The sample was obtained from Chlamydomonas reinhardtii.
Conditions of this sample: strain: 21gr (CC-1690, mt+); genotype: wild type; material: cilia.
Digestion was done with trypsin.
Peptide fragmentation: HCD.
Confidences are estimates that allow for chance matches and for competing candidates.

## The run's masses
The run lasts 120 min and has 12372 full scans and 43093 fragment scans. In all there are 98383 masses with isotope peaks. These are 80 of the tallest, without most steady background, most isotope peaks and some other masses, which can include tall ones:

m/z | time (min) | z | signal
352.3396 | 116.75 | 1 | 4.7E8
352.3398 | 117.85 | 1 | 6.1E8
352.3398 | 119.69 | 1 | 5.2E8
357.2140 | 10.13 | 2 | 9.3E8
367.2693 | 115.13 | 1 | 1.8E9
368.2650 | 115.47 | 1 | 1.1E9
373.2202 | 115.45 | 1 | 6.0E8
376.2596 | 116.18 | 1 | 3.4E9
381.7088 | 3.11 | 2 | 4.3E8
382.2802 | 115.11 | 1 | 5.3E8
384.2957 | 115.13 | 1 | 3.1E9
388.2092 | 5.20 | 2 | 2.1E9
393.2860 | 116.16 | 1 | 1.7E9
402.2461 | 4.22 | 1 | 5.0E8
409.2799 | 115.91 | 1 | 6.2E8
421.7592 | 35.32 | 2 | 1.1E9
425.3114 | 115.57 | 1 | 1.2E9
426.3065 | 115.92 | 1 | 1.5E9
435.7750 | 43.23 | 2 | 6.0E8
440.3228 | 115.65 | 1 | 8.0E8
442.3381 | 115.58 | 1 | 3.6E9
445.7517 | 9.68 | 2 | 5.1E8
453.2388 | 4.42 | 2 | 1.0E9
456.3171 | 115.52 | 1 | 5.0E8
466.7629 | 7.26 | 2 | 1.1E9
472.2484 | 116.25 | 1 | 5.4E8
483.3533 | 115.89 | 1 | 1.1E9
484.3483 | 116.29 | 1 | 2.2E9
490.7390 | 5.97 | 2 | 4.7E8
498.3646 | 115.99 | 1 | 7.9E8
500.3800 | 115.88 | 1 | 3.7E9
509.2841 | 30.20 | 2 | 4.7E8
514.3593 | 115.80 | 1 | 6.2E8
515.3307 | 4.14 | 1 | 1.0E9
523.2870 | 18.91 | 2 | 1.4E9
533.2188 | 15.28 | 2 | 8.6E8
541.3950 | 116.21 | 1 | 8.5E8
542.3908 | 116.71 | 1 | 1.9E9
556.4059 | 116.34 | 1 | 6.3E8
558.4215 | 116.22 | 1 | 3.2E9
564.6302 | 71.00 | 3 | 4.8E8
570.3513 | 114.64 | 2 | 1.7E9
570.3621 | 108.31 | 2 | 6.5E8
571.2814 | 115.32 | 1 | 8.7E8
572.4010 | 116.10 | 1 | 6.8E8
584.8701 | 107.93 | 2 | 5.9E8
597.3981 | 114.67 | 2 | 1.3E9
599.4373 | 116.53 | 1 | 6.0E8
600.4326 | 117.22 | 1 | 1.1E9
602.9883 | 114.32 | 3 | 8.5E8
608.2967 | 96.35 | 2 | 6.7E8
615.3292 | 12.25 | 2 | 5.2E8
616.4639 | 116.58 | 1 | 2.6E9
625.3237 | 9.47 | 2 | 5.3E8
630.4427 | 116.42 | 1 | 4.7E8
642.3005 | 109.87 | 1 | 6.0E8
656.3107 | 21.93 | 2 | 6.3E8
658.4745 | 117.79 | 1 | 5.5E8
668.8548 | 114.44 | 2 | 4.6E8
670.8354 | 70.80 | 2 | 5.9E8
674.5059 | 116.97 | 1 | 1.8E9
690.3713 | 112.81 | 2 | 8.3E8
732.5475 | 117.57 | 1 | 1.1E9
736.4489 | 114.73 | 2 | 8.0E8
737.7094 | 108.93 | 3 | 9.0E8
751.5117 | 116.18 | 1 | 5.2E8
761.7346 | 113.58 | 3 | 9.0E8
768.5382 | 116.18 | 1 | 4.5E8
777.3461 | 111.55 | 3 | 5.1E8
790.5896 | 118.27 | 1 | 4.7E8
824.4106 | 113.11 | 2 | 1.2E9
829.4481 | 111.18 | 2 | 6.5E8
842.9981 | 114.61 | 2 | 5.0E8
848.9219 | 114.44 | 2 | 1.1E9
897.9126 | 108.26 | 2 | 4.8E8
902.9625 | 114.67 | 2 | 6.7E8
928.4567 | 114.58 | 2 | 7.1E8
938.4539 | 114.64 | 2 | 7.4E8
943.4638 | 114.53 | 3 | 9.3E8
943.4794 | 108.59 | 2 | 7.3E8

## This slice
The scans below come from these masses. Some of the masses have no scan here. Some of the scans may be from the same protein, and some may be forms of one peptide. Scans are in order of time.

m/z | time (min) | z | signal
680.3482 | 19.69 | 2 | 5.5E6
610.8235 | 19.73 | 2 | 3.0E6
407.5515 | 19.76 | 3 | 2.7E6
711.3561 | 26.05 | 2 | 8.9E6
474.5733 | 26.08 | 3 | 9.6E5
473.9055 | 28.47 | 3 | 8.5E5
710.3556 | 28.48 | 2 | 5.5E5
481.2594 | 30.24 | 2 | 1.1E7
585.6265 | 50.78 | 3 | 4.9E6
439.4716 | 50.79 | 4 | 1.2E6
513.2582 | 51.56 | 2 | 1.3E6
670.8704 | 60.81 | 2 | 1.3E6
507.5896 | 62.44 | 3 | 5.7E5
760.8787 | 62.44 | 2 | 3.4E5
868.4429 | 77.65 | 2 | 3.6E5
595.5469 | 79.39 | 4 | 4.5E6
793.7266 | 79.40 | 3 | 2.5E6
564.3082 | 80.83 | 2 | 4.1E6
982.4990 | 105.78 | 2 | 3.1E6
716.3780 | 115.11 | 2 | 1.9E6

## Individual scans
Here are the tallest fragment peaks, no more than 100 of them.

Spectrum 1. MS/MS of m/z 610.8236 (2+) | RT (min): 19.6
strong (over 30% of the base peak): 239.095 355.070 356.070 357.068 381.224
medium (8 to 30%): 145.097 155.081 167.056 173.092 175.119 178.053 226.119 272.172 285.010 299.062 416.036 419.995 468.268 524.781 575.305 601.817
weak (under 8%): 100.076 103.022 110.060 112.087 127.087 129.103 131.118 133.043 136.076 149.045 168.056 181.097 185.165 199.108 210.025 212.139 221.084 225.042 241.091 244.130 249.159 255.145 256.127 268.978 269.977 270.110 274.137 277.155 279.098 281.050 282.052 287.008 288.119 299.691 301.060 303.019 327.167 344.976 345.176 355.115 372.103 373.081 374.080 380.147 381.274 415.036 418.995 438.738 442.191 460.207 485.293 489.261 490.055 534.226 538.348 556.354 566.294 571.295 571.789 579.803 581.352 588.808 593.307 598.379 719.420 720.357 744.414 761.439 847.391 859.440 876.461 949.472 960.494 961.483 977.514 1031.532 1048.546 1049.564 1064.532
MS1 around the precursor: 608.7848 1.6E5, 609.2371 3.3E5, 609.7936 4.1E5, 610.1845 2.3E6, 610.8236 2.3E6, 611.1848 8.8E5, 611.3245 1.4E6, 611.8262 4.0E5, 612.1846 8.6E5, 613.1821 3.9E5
Plausible peptides:
* ATATDYLGRPR (prob. 99%)
Fragment annotation:
112.09 → immonium R-NH3
136.08 → immonium Y
145.10 → a2+
155.08 → b2-H2O+
173.09 → b2+
175.12 → y1+
226.12 → b3-H2O+
244.13 → b3+
255.15 → y2-NH3+
256.13 → internal-TAT-H2O
270.11 → internal-ATD-H2O
272.17 → y2+
274.14 → internal-TAT
288.12 → internal-ATD
299.69 → y5++
327.17 → b4-H2O+
345.18 → b4+
380.15 → internal-TDY
381.22 → y6++
438.74 → y7++
442.19 → b5-H2O+
460.21 → b5+
468.27 → y4-NH3+
485.29 → y4+
489.26 → y8++
524.78 → y9++
566.29 → y10-H2O++
575.31 → y10++
581.35 → y5-NH3+
598.38 → y5+
601.82 → precursor-H2O++
744.41 → y6-NH3+
761.44 → y6+
859.44 → y7-NH3+
876.46 → y7+
949.47 → b9+
960.49 → y8-NH3+
977.51 → y8+
1031.53 → y9-NH3+
1048.55 → y9+

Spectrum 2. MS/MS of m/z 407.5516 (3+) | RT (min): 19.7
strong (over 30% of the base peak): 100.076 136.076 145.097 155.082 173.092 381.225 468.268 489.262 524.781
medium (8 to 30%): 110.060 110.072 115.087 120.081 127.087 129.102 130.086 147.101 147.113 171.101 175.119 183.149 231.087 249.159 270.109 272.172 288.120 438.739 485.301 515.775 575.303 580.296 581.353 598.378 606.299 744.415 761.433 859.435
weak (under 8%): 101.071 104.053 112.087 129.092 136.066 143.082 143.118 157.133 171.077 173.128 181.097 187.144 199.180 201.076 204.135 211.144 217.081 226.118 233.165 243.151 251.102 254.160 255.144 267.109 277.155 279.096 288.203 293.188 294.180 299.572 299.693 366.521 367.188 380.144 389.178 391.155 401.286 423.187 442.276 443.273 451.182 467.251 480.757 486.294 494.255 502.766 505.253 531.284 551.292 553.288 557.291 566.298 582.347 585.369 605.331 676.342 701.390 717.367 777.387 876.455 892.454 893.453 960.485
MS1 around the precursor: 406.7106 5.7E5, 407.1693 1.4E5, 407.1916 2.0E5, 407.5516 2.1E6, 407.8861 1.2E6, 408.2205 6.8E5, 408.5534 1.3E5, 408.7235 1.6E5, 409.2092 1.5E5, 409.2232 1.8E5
The same neutral mass as scan 1, at another charge and at about the same time. Recurring here: that scan's y2+, y5+, y5++, y6++, y7++, y8++, y9++ and y10++.
Plausible peptides:
* ATATDYLGRPR (prob. 99%)
Fragment annotation:
112.09 → immonium R-NH3
136.08 → immonium Y
145.10 → a2+
155.08 → b2-H2O+
173.09 → b2+
175.12 → y1+
217.08 → internal-TD
226.12 → b3-H2O+
243.15 → y4++
249.16 → internal-YL-CO
251.10 → internal-DY-CO
254.16 → y2-H2O+
255.14 → y2-NH3+
270.11 → internal-ATD-H2O
272.17 → y2+
277.16 → internal-YL
279.10 → internal-DY
288.12 → internal-ATD
299.69 → y5++
380.14 → internal-TDY
381.23 → y6++
438.74 → y7++
451.18 → internal-ATDY
468.27 → y4-NH3+
489.26 → y8++
515.78 → y9-H2O++
524.78 → y9++
566.30 → y10-H2O++
575.30 → y10++
581.35 → y5-NH3+
598.38 → y5+
744.42 → y6-NH3+
859.44 → y7-NH3+
960.49 → y8-NH3+

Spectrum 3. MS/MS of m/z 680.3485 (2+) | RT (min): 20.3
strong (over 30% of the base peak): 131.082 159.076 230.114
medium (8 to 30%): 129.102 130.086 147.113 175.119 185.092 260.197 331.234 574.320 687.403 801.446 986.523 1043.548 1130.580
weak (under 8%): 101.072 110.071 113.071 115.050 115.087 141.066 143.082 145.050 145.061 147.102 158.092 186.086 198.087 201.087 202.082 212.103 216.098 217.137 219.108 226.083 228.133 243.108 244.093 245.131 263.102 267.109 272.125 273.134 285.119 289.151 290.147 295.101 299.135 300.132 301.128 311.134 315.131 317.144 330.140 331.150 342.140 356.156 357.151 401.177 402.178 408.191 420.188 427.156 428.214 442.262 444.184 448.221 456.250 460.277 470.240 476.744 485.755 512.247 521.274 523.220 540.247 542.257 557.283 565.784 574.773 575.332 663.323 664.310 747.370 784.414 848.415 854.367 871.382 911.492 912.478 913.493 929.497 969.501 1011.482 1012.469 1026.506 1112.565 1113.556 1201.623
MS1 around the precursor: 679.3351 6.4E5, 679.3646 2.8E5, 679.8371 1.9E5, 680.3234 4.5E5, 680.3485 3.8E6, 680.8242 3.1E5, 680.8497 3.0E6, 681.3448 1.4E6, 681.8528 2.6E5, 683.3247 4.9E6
Plausible peptides:
* SAASGGQNINEALK (prob. 99%)
Fragment annotation:
101.07 → immonium Q
115.05 → internal-GG
115.09 → internal-AA-CO
129.10 → y1-H2O+
130.09 → y1-NH3+
131.08 → a2+
141.07 → b2-H2O+
143.08 → internal-AA
145.06 → internal-SG
147.11 → y1+
158.09 → internal-GQ-CO
159.08 → b2+
186.09 → internal-GQ
198.09 → internal-ASG-H2O
201.09 → internal-EA
202.08 → internal-SGG
212.10 → b3-H2O+
216.10 → internal-ASG
226.08 → internal-NE-H2O
228.13 → internal-NI
230.11 → b3+
243.11 → internal-QN
244.09 → internal-NE
260.20 → y2+
289.15 → a4+
299.14 → b4-H2O+
300.13 → internal-GQN
315.13 → internal-NEA
317.14 → b4+
330.14 → internal-SGGQ
331.23 → y3+
356.16 → b5-H2O+
357.15 → internal-GGQN
428.21 → internal-INEA
442.26 → y4-H2O+
456.25 → y8-H2O++
460.28 → y4+
574.32 → y5+
687.40 → y6+
784.41 → y7-NH3+
801.45 → y7+
911.49 → y8-H2O+
912.48 → y8-NH3+
929.50 → y8+
969.50 → y9-NH3+
986.52 → y9+
1043.55 → y10+
1112.57 → y11-H2O+
1113.56 → y11-NH3+
1130.58 → y11+
1201.62 → y12+

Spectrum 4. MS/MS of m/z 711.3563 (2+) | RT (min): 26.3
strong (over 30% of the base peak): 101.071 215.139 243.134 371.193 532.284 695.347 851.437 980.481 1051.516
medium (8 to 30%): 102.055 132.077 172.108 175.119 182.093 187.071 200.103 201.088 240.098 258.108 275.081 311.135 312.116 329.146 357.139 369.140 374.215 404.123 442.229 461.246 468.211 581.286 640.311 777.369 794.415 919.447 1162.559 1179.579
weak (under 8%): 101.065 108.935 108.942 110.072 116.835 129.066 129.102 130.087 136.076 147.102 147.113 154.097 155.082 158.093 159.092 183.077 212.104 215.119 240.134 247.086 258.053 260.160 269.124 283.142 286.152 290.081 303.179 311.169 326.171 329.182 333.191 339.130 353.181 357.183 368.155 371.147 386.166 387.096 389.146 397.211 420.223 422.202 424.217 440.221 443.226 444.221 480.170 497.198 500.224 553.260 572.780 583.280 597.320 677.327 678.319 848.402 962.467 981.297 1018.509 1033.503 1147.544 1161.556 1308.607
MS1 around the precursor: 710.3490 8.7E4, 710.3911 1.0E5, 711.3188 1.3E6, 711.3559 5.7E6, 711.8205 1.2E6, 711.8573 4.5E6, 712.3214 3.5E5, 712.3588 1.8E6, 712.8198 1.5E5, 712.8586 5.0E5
Plausible peptides:
* LEQAEGVYASAQR (prob. 99%)
Fragment annotation:
101.07 → immonium Q
102.06 → immonium E
136.08 → immonium Y
158.09 → y1-NH3+
172.11 → internal-QA-CO
175.12 → y1+
183.08 → internal-AE-H2O
187.07 → internal-EG
200.10 → internal-QA
201.09 → internal-AE
215.14 → a2+
240.10 → internal-EQ-H2O
243.13 → b2+
258.11 → internal-EQ
286.15 → y2-NH3+
303.18 → y2+
311.14 → internal-EQA-H2O
329.15 → internal-EQA
353.18 → b3-H2O+
371.19 → b3+
374.22 → y3+
386.17 → internal-QAEG
424.22 → b4-H2O+
442.23 → b4+
444.22 → y4-NH3+
461.25 → y4+
532.28 → y5+
553.26 → b5-H2O+
581.29 → y11-H2O++
678.32 → y6-NH3+
695.35 → y6+
794.42 → y7+
851.44 → y8+
962.47 → y9-H2O+
980.48 → y9+
1033.50 → y10-H2O+
1051.52 → y10+
1161.56 → y11-H2O+
1162.56 → y11-NH3+
1179.58 → y11+
1308.61 → y12+

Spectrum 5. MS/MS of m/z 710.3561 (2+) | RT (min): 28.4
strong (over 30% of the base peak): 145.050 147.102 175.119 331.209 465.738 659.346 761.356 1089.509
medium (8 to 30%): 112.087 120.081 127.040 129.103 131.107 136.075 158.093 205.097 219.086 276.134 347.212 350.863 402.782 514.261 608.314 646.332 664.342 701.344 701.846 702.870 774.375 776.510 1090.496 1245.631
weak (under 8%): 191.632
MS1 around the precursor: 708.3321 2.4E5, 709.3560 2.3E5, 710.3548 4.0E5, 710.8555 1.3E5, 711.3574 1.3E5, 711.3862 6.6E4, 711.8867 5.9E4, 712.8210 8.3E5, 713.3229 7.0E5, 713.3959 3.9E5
Plausible peptides:
* FGAVDRN(deam)GVGDGVR (prob. 99%)
Fragment annotation:
112.09 → immonium R-NH3
120.08 → immonium F
158.09 → y1-NH3+
175.12 → y1+
205.10 → b2+
276.13 → b3+
331.21 → y3+
465.74 → y9++
608.31 → y12++
646.33 → b6+
659.35 → y7+
701.34 → precursor-H2O++
701.85 → precursor-NH3++
761.36 → b7+
774.38 → y8+
1089.51 → b11+

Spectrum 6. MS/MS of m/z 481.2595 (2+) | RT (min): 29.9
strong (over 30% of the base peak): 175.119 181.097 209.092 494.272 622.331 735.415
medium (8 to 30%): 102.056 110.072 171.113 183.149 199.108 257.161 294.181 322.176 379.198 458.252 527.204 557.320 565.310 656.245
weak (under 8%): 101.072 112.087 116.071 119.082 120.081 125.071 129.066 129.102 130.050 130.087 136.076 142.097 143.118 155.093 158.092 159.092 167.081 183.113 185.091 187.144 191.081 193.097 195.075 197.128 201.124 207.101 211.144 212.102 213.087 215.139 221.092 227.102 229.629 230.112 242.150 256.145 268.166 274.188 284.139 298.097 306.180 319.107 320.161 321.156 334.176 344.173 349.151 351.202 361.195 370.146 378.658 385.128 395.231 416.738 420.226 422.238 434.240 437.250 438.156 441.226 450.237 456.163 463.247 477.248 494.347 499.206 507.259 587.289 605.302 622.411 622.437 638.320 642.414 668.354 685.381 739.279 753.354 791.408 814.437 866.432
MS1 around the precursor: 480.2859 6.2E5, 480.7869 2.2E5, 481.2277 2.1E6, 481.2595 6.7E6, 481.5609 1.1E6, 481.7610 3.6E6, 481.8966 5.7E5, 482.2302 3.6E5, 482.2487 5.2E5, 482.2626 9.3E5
Plausible peptides:
* EPLGAGYVR (prob. 99%)
Fragment annotation:
101.07 → internal-GA-CO
102.06 → a1+
112.09 → immonium R-NH3
129.07 → internal-GA
136.08 → immonium Y
143.12 → internal-LG-CO
158.09 → y1-NH3+
171.11 → internal-LG
175.12 → y1+
183.15 → internal-PL-CO
193.10 → internal-GY-CO
199.11 → a2+
209.09 → b2-H2O+
211.14 → internal-PL
221.09 → internal-GY
227.10 → b2+
242.15 → internal-LGA
257.16 → y2-NH3+
268.17 → internal-PLG
274.19 → y2+
320.16 → internal-GYV
322.18 → b3-H2O+
349.15 → internal-GAGY
379.20 → b4-H2O+
416.74 → y8++
420.23 → y3-NH3+
437.25 → y3+
450.24 → b5-H2O+
477.25 → y4-NH3+
494.27 → y4+
507.26 → b6-H2O+
565.31 → y5+
605.30 → y6-NH3+
622.33 → y6+
735.42 → y7+
Probable second peptide in the scan: HC(cam)SAAETQVPWR, charge 3, m/z 481.23; its peaks: b2+ 298.10, y2+ 361.20, b3+ 385.13, b4+ 456.16, y3+ 458.25, b5+ 527.20, y4+ 557.32, b6+ 656.25, y5+ 685.38

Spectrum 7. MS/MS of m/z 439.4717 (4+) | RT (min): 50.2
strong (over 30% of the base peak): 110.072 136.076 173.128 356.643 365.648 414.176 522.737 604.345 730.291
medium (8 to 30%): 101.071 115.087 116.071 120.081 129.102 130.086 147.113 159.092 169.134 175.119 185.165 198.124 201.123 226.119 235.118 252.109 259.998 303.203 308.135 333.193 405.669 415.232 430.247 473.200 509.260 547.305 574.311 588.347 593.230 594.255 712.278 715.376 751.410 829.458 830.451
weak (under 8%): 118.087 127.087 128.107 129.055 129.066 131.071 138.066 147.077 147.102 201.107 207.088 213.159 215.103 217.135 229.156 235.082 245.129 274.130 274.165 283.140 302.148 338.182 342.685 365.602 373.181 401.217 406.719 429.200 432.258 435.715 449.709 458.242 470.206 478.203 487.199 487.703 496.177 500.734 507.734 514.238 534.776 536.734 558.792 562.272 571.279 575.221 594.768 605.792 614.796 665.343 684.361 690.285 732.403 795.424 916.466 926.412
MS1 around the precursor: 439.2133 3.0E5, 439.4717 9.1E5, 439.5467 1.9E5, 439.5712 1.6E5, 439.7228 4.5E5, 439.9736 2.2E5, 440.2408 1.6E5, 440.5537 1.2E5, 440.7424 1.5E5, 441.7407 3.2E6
Plausible peptides:
* HPGHADDPVPQGPFGVK (prob. 99%)
Fragment annotation:
101.07 → immonium Q
110.07 → immonium H
120.08 → immonium F
129.10 → y1-H2O+
130.09 → y1-NH3+
147.11 → y1+
215.10 → b4++
229.16 → y2-NH3+
235.12 → b2+
274.13 → b3-H2O+
274.17 → y5++
283.14 → internal-PQG
302.15 → internal-GPF
303.20 → y3+
308.14 → b6++
356.64 → b7-H2O++
365.65 → b7++
401.22 → internal-PFGV
406.72 → y8-NH3++
414.18 → b8++
415.23 → y8++
429.20 → b4+
432.26 → y4-H2O+
478.20 → internal-PGHAD
593.23 → internal-PGHADD
604.35 → y6+
712.28 → b7-H2O+
715.38 → y7-NH3+
730.29 → b7+
732.40 → y7+
829.46 → y8+
926.41 → b9+

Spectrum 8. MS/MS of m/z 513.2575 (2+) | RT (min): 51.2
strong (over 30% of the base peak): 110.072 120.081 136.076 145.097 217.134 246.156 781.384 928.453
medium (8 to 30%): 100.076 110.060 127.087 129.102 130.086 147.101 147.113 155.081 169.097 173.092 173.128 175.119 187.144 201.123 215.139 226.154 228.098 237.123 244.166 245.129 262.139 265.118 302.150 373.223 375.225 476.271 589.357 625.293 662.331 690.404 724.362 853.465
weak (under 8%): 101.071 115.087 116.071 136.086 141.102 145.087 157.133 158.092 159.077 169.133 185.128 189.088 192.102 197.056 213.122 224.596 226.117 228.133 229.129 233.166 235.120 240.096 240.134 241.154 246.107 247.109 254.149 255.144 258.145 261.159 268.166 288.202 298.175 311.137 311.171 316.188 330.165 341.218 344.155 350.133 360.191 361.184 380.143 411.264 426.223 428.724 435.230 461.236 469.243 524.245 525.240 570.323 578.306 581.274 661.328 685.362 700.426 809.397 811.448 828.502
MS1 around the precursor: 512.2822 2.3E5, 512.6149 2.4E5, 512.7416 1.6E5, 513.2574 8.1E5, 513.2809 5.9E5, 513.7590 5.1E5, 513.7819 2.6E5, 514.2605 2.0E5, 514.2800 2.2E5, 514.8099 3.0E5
Plausible peptides:
* PFGVTYDAR (prob. 99%)
Fragment annotation:
120.08 → immonium F
136.08 → immonium Y
158.09 → y1-NH3+
173.13 → internal-VT-CO
175.12 → y1+
201.12 → internal-VT
217.13 → a2+
229.13 → y2-NH3+
237.12 → internal-TY-CO
240.13 → internal-GVT-H2O
245.13 → b2+
246.16 → y2+
247.11 → internal-TY-H2O
258.15 → internal-GVT
265.12 → internal-TY
302.15 → b3+
344.16 → y3-NH3+
350.13 → internal-YDA
361.18 → y3+
380.14 → internal-TYD
524.25 → y4+
625.29 → y5+
724.36 → y6+
781.38 → y7+
928.45 → y8+

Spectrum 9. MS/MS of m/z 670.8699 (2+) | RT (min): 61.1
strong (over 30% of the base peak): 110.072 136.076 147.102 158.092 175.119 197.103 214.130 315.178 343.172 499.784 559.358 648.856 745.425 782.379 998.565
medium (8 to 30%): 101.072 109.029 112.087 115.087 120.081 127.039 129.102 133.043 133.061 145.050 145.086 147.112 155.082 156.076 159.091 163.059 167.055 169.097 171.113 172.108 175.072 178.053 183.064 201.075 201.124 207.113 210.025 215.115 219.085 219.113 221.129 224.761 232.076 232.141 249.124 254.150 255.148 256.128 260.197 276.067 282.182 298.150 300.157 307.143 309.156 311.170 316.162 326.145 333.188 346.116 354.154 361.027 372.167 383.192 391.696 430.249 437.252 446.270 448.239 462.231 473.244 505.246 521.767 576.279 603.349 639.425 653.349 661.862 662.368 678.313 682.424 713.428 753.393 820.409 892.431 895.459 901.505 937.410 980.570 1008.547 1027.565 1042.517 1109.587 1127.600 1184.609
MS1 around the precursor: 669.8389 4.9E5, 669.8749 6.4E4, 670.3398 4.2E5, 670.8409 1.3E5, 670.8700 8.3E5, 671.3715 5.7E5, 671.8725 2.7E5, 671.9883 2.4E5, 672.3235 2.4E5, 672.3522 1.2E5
Plausible peptides:
* GREPGVGELLTGR (prob. 99%)
Fragment annotation:
112.09 → immonium R-NH3
155.08 → internal-PG
158.09 → y1-NH3+
175.12 → y1+
197.10 → b2-NH3+
214.13 → b2+
215.12 → y2-NH3+
232.14 → y2+
254.15 → internal-PGV
300.16 → internal-GEL
311.17 → internal-PGVG
315.18 → a3+
316.16 → y3-NH3+
326.15 → b3-NH3+
333.19 → y3+
343.17 → b3+
383.19 → internal-EPGV
391.70 → b8++
446.27 → y4+
448.24 → b9++
499.78 → y10++
559.36 → y5+
653.35 → b7+
661.86 → precursor-H2O++
662.37 → precursor-H2O++ iso1
745.43 → y7+
782.38 → b8+
895.46 → b9+
901.51 → y9+
980.57 → y10-H2O+
998.57 → y10+
1008.55 → b10+
1109.59 → b11+
1127.60 → y11+

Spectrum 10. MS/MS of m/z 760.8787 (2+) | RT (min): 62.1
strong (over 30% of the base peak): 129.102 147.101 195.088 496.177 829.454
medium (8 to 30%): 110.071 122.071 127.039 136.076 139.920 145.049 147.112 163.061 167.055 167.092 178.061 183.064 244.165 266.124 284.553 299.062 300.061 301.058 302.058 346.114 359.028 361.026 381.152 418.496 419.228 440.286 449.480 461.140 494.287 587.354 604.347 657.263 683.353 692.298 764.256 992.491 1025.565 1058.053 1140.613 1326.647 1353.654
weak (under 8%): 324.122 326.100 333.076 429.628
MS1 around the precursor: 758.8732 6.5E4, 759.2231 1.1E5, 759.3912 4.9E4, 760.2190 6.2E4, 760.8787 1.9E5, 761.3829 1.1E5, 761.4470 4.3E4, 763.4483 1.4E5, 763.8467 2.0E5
Relative to scan 7, this peptide measures about 234.11 Da lighter. Shared peaks include scan 7's y1+, y6+ and y8+. Shifted by that mass: scan 7's b4+ to 195.09 (b2+ here), b7+ to 496.18 (b5+ here), b9+ to 692.30 (b7+ here).
Plausible peptides:
* GHADDPVPQGPFGVK (prob. 99%)
Fragment annotation:
110.07 → immonium H
129.10 → y1-H2O+
147.11 → y1+
167.09 → a2+
195.09 → b2+
266.12 → b3+
381.15 → b4+
496.18 → b5+
604.35 → y6+
692.30 → b7+
829.45 → y8+
1025.57 → y10+
1140.61 → y11+
1326.65 → y13+

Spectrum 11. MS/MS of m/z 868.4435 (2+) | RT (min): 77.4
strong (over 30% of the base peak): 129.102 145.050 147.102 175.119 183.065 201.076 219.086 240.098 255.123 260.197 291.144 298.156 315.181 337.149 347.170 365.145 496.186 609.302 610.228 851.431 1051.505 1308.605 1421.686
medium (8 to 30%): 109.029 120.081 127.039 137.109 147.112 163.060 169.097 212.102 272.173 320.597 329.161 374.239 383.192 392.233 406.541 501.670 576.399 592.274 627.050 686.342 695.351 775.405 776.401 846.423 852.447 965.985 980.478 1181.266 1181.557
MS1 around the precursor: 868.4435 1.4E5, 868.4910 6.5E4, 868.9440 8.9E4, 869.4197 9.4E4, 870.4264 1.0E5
Against scan 4, this peptide measures about 314.17 Da heavier. The peaks in common include scan 4's y1+, y6+, y8+, y9+, y10+ and y12+.
Plausible peptides:
* WKLEQAEGVYASAQR (prob. 99%)
Fragment annotation:
175.12 → y1+
298.16 → b2-NH3+
315.18 → b2+
695.35 → y6+
775.41 → y14++
776.40 → y7-H2O+
851.43 → y8+
980.48 → y9+
1051.51 → y10+
1308.61 → y12+
1421.69 → y13+

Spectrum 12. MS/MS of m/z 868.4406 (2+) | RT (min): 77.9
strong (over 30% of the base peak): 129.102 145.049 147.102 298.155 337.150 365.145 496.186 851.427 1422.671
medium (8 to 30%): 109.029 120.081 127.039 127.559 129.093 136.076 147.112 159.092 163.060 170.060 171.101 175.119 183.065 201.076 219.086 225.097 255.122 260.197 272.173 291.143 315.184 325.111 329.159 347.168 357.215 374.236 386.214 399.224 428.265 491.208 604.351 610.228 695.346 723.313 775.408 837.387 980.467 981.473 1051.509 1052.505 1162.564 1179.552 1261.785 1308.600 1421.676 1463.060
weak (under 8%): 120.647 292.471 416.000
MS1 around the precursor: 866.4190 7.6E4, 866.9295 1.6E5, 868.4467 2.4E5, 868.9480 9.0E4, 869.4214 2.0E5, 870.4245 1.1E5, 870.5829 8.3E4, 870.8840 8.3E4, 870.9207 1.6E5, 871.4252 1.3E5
The same precursor as scan 11. The peaks in common include scan 11's y1+, y6+, y8+, y9+, y10+, y12+, y13+ and y14++.
Plausible peptides:
* WKLEQAEGVYASAQR (prob. 99%)
Fragment annotation:
136.08 → immonium Y
159.09 → immonium W
175.12 → y1+
298.16 → b2-NH3+
315.18 → b2+
428.27 → b3+
695.35 → y6+
775.41 → y14++
851.43 → y8+
980.47 → y9+
1051.51 → y10+
1052.51 → y10+ iso1
1162.56 → y11-NH3+
1179.55 → y11+
1308.60 → y12+
1421.68 → y13+
1422.67 → y13+ iso1

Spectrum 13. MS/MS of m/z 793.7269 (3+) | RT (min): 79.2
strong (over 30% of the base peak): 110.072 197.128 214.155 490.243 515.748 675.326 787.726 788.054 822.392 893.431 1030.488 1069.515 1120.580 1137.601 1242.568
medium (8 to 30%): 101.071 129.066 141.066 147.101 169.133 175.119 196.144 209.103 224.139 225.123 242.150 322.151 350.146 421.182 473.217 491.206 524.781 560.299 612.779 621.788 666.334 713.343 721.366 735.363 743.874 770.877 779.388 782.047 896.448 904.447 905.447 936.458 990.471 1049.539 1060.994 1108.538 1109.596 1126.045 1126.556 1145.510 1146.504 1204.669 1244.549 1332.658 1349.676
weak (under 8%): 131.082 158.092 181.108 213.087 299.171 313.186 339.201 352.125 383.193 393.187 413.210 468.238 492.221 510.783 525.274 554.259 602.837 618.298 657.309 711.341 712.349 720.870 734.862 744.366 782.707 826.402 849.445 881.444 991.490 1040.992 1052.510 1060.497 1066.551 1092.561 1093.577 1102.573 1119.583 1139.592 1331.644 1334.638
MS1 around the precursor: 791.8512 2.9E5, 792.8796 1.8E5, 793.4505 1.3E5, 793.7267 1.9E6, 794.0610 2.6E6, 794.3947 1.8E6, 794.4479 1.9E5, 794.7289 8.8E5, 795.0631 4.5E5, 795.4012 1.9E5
Plausible peptides:
* QLGTGDRPQLAPDHAFGQPSMR (prob. 99%)
Fragment annotation:
101.07 → a1+
110.07 → immonium H
158.09 → y1-NH3+
175.12 → y1+
181.11 → internal-HA-CO
209.10 → internal-HA
213.09 → internal-PD
214.16 → a2+
224.14 → b2-H2O+
225.12 → b2-NH3+
242.15 → b2+
299.17 → b3+
313.19 → internal-QLA
339.20 → internal-PQL
350.15 → internal-PDH
383.19 → b4-NH3+
393.19 → y3+
413.21 → b8++
421.18 → internal-APDH
468.24 → b9-H2O++
473.22 → y4-NH3+
490.24 → y4+
515.75 → y9++
524.78 → b10-H2O++
525.27 → b10-NH3++
554.26 → b6-H2O+
560.30 → b11-H2O++
612.78 → y11-H2O++
618.30 → y5+
621.79 → y11++
657.31 → y12++
666.33 → b13-H2O++
675.33 → y6+
711.34 → b7-NH3+
713.34 → y20+++
734.86 → b14-H2O++
735.36 → b14-NH3++
743.87 → b14++
770.88 → b15-NH3++
779.39 → b15++
787.73 → precursor-H2O+++
788.05 → precursor-NH3+++
822.39 → y7+
826.40 → y15++
881.44 → b17++
893.43 → y8+
904.45 → y16++
936.46 → b9-NH3+
990.47 → y18++
1030.49 → y9+
1040.99 → y19++
1049.54 → b10-NH3+
1060.50 → y20-H2O++
1060.99 → y20-NH3++
1066.55 → b10+
1069.52 → y20++
1119.58 → b11-H2O+
1120.58 → b11-NH3+
1126.05 → y21++
1126.56 → y21++ iso1
1137.60 → b11+
1145.51 → y10+
1146.50 → y10+ iso1
1242.57 → y11+
1332.66 → b13-NH3+
1349.68 → b13+

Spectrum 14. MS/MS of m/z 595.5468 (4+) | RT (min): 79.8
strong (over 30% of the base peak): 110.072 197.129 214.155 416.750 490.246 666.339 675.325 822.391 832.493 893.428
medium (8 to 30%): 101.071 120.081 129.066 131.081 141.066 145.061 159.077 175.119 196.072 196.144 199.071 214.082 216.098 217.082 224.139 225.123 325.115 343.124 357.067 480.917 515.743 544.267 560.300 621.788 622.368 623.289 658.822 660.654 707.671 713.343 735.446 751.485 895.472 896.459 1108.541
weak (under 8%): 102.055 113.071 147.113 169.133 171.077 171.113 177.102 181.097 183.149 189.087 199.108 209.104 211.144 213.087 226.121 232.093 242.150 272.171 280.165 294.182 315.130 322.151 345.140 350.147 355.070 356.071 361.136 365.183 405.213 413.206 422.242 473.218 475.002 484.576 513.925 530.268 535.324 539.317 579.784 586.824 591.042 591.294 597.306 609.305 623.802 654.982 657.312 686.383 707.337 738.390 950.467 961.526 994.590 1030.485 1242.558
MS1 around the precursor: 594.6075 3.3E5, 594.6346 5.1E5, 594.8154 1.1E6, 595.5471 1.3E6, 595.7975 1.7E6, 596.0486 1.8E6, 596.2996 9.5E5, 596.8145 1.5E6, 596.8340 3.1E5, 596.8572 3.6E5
The same neutral mass as scan 13, at another charge. Recurring here: scan 13's y7+, y8+, y9+, y9++, y11+, y11++, y12++ and y20+++.
Plausible peptides:
* QLGTGDRPQLAPDHAFGQPSMR (prob. 99%)
Fragment annotation:
101.07 → a1+
110.07 → immonium H
120.08 → immonium F
175.12 → y1+
214.16 → a2+
216.10 → internal-GTG
224.14 → b2-H2O+
225.12 → b2-NH3+
242.15 → b2+
350.15 → internal-PDH
473.22 → y4-NH3+
490.25 → y4+
515.74 → y9++
560.30 → b11-H2O++
591.04 → precursor-H2O++++
591.29 → precursor-NH3++++
621.79 → y11++
657.31 → y12++
660.65 → y18+++
666.34 → b13-H2O++
675.33 → y6+
713.34 → y20+++
822.39 → y7+
893.43 → y8+
1030.49 → y9+
1242.56 → y11+

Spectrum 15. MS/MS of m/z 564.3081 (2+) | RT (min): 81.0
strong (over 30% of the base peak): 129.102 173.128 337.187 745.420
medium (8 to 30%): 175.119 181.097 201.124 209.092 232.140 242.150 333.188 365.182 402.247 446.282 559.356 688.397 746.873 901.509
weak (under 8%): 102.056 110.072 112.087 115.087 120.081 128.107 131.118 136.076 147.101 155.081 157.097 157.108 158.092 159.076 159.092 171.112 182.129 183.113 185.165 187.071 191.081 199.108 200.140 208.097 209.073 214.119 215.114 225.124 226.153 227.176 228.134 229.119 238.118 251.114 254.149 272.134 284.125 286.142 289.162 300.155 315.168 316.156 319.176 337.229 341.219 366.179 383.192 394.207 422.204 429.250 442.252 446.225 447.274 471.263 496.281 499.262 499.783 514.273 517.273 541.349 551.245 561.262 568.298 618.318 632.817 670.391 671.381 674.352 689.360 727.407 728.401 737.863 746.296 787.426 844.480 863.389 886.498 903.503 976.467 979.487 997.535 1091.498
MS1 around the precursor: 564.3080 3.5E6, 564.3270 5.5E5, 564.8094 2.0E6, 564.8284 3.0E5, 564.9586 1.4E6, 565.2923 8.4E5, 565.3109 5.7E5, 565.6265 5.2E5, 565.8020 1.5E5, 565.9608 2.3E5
Against scan 9, the neutral mass is about 213.12 Da lighter. Shared peaks include scan 9's y1+, y2+, y3+, y5+, y7+, y9+ and y10++.
Plausible peptides:
* EPGVGELLTGR (prob. 99%)
Fragment annotation:
102.06 → a1+
112.09 → immonium R-NH3
157.11 → y1-H2O+
158.09 → y1-NH3+
175.12 → y1+
199.11 → a2+
209.09 → b2-H2O+
214.12 → internal-GVG
215.11 → y2-NH3+
232.14 → y2+
254.15 → internal-PGV
284.13 → b3+
286.14 → internal-VGE
300.16 → internal-GEL
333.19 → y3+
365.18 → b4-H2O+
383.19 → b4+
422.20 → b5-H2O+
442.25 → y9-H2O++
499.78 → y10++
541.35 → y5-H2O+
551.25 → b6-H2O+
559.36 → y5+
670.39 → y6-H2O+
688.40 → y6+
727.41 → y7-H2O+
745.42 → y7+
844.48 → y8+
901.51 → y9+

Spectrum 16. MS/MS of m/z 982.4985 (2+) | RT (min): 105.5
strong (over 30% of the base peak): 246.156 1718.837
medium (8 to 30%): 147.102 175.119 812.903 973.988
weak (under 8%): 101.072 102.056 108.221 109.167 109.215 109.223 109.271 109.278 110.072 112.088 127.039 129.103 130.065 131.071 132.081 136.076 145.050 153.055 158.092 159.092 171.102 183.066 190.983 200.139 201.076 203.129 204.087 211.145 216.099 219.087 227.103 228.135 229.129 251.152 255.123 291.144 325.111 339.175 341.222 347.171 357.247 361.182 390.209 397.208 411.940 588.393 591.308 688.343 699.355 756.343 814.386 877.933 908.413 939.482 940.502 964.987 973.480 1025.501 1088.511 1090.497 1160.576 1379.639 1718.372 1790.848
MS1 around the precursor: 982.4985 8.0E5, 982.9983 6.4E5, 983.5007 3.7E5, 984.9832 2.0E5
Against scan 8, the neutral mass is about 938.48 Da heavier. Shared peaks include that scan's y1+, y2+ and y3+.
Plausible peptides:
* LPEGLGSERPFGVTYDAR (prob. 99%)
Fragment annotation:
102.06 → immonium E
112.09 → immonium R-NH3
136.08 → immonium Y
158.09 → y1-NH3+
175.12 → y1+
211.15 → b2+
227.10 → internal-PE
228.14 → internal-GLG
229.13 → y2-NH3+
246.16 → y2+
361.18 → y3+
397.21 → b4+
591.31 → y10++
699.36 → y12++
812.90 → y15++
939.48 → b9+
973.48 → precursor-H2O++
973.99 → precursor-NH3++
1025.50 → y9+
1718.84 → b16+

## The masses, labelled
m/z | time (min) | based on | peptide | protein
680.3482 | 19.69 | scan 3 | SAASGGQNINEALK | EFHB C-terminal EF-hand domain-containing protein (A0A2K3CNK8)
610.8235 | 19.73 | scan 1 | ATATDYLGRPR | EFHB C-terminal EF-hand domain-containing protein (A0A2K3CNK8)
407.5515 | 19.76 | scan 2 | ATATDYLGRPR | EFHB C-terminal EF-hand domain-containing protein (A0A2K3CNK8)
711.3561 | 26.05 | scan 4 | LEQAEGVYASAQR | EFHB C-terminal EF-hand domain-containing protein (A0A2K3CNK8)
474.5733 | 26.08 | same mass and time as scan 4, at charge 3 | LEQAEGVYASAQR | EFHB C-terminal EF-hand domain-containing protein (A0A2K3CNK8)
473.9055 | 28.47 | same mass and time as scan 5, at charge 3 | FGAVDRN(deam)GVGDGVR | EFHB C-terminal EF-hand domain-containing protein (A0A2K3CNK8)
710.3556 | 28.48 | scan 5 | FGAVDRN(deam)GVGDGVR | EFHB C-terminal EF-hand domain-containing protein (A0A2K3CNK8)
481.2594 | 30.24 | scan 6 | EPLGAGYVR | EFHB C-terminal EF-hand domain-containing protein (A0A2K3CNK8)
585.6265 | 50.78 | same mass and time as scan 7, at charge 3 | HPGHADDPVPQGPFGVK | EFHB C-terminal EF-hand domain-containing protein (A0A2K3CNK8)
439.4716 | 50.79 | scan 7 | HPGHADDPVPQGPFGVK | EFHB C-terminal EF-hand domain-containing protein (A0A2K3CNK8)
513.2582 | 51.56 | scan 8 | PFGVTYDAR | EFHB C-terminal EF-hand domain-containing protein (A0A2K3CNK8)
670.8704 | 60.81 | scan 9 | GREPGVGELLTGR | EFHB C-terminal EF-hand domain-containing protein (A0A2K3CNK8)
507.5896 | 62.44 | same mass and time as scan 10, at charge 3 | GHADDPVPQGPFGVK | EFHB C-terminal EF-hand domain-containing protein (A0A2K3CNK8)
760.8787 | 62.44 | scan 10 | GHADDPVPQGPFGVK | EFHB C-terminal EF-hand domain-containing protein (A0A2K3CNK8)
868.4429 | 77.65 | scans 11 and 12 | WKLEQAEGVYASAQR | EFHB C-terminal EF-hand domain-containing protein (A0A2K3CNK8)
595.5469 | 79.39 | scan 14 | QLGTGDRPQLAPDHAFGQPSMR | EFHB C-terminal EF-hand domain-containing protein (A0A2K3CNK8)
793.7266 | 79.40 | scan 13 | QLGTGDRPQLAPDHAFGQPSMR | EFHB C-terminal EF-hand domain-containing protein (A0A2K3CNK8)
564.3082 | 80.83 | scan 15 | EPGVGELLTGR | EFHB C-terminal EF-hand domain-containing protein (A0A2K3CNK8)
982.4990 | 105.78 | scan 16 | LPEGLGSERPFGVTYDAR | EFHB C-terminal EF-hand domain-containing protein (A0A2K3CNK8)
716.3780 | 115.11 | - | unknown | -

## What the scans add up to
- Scans 1, 2, 3, 4, 5, 6, 7, 8, 9, 10, 11, 12, 13, 14, 15 and 16: 13 peptides of EFHB C-terminal EF-hand domain-containing protein (CHLRE_18g749947v5, A0A2K3CNK8). These scans cover residues 53-83, 93-116, 120-137, 197-210, 236-268 and 270-282 of its 442 residues.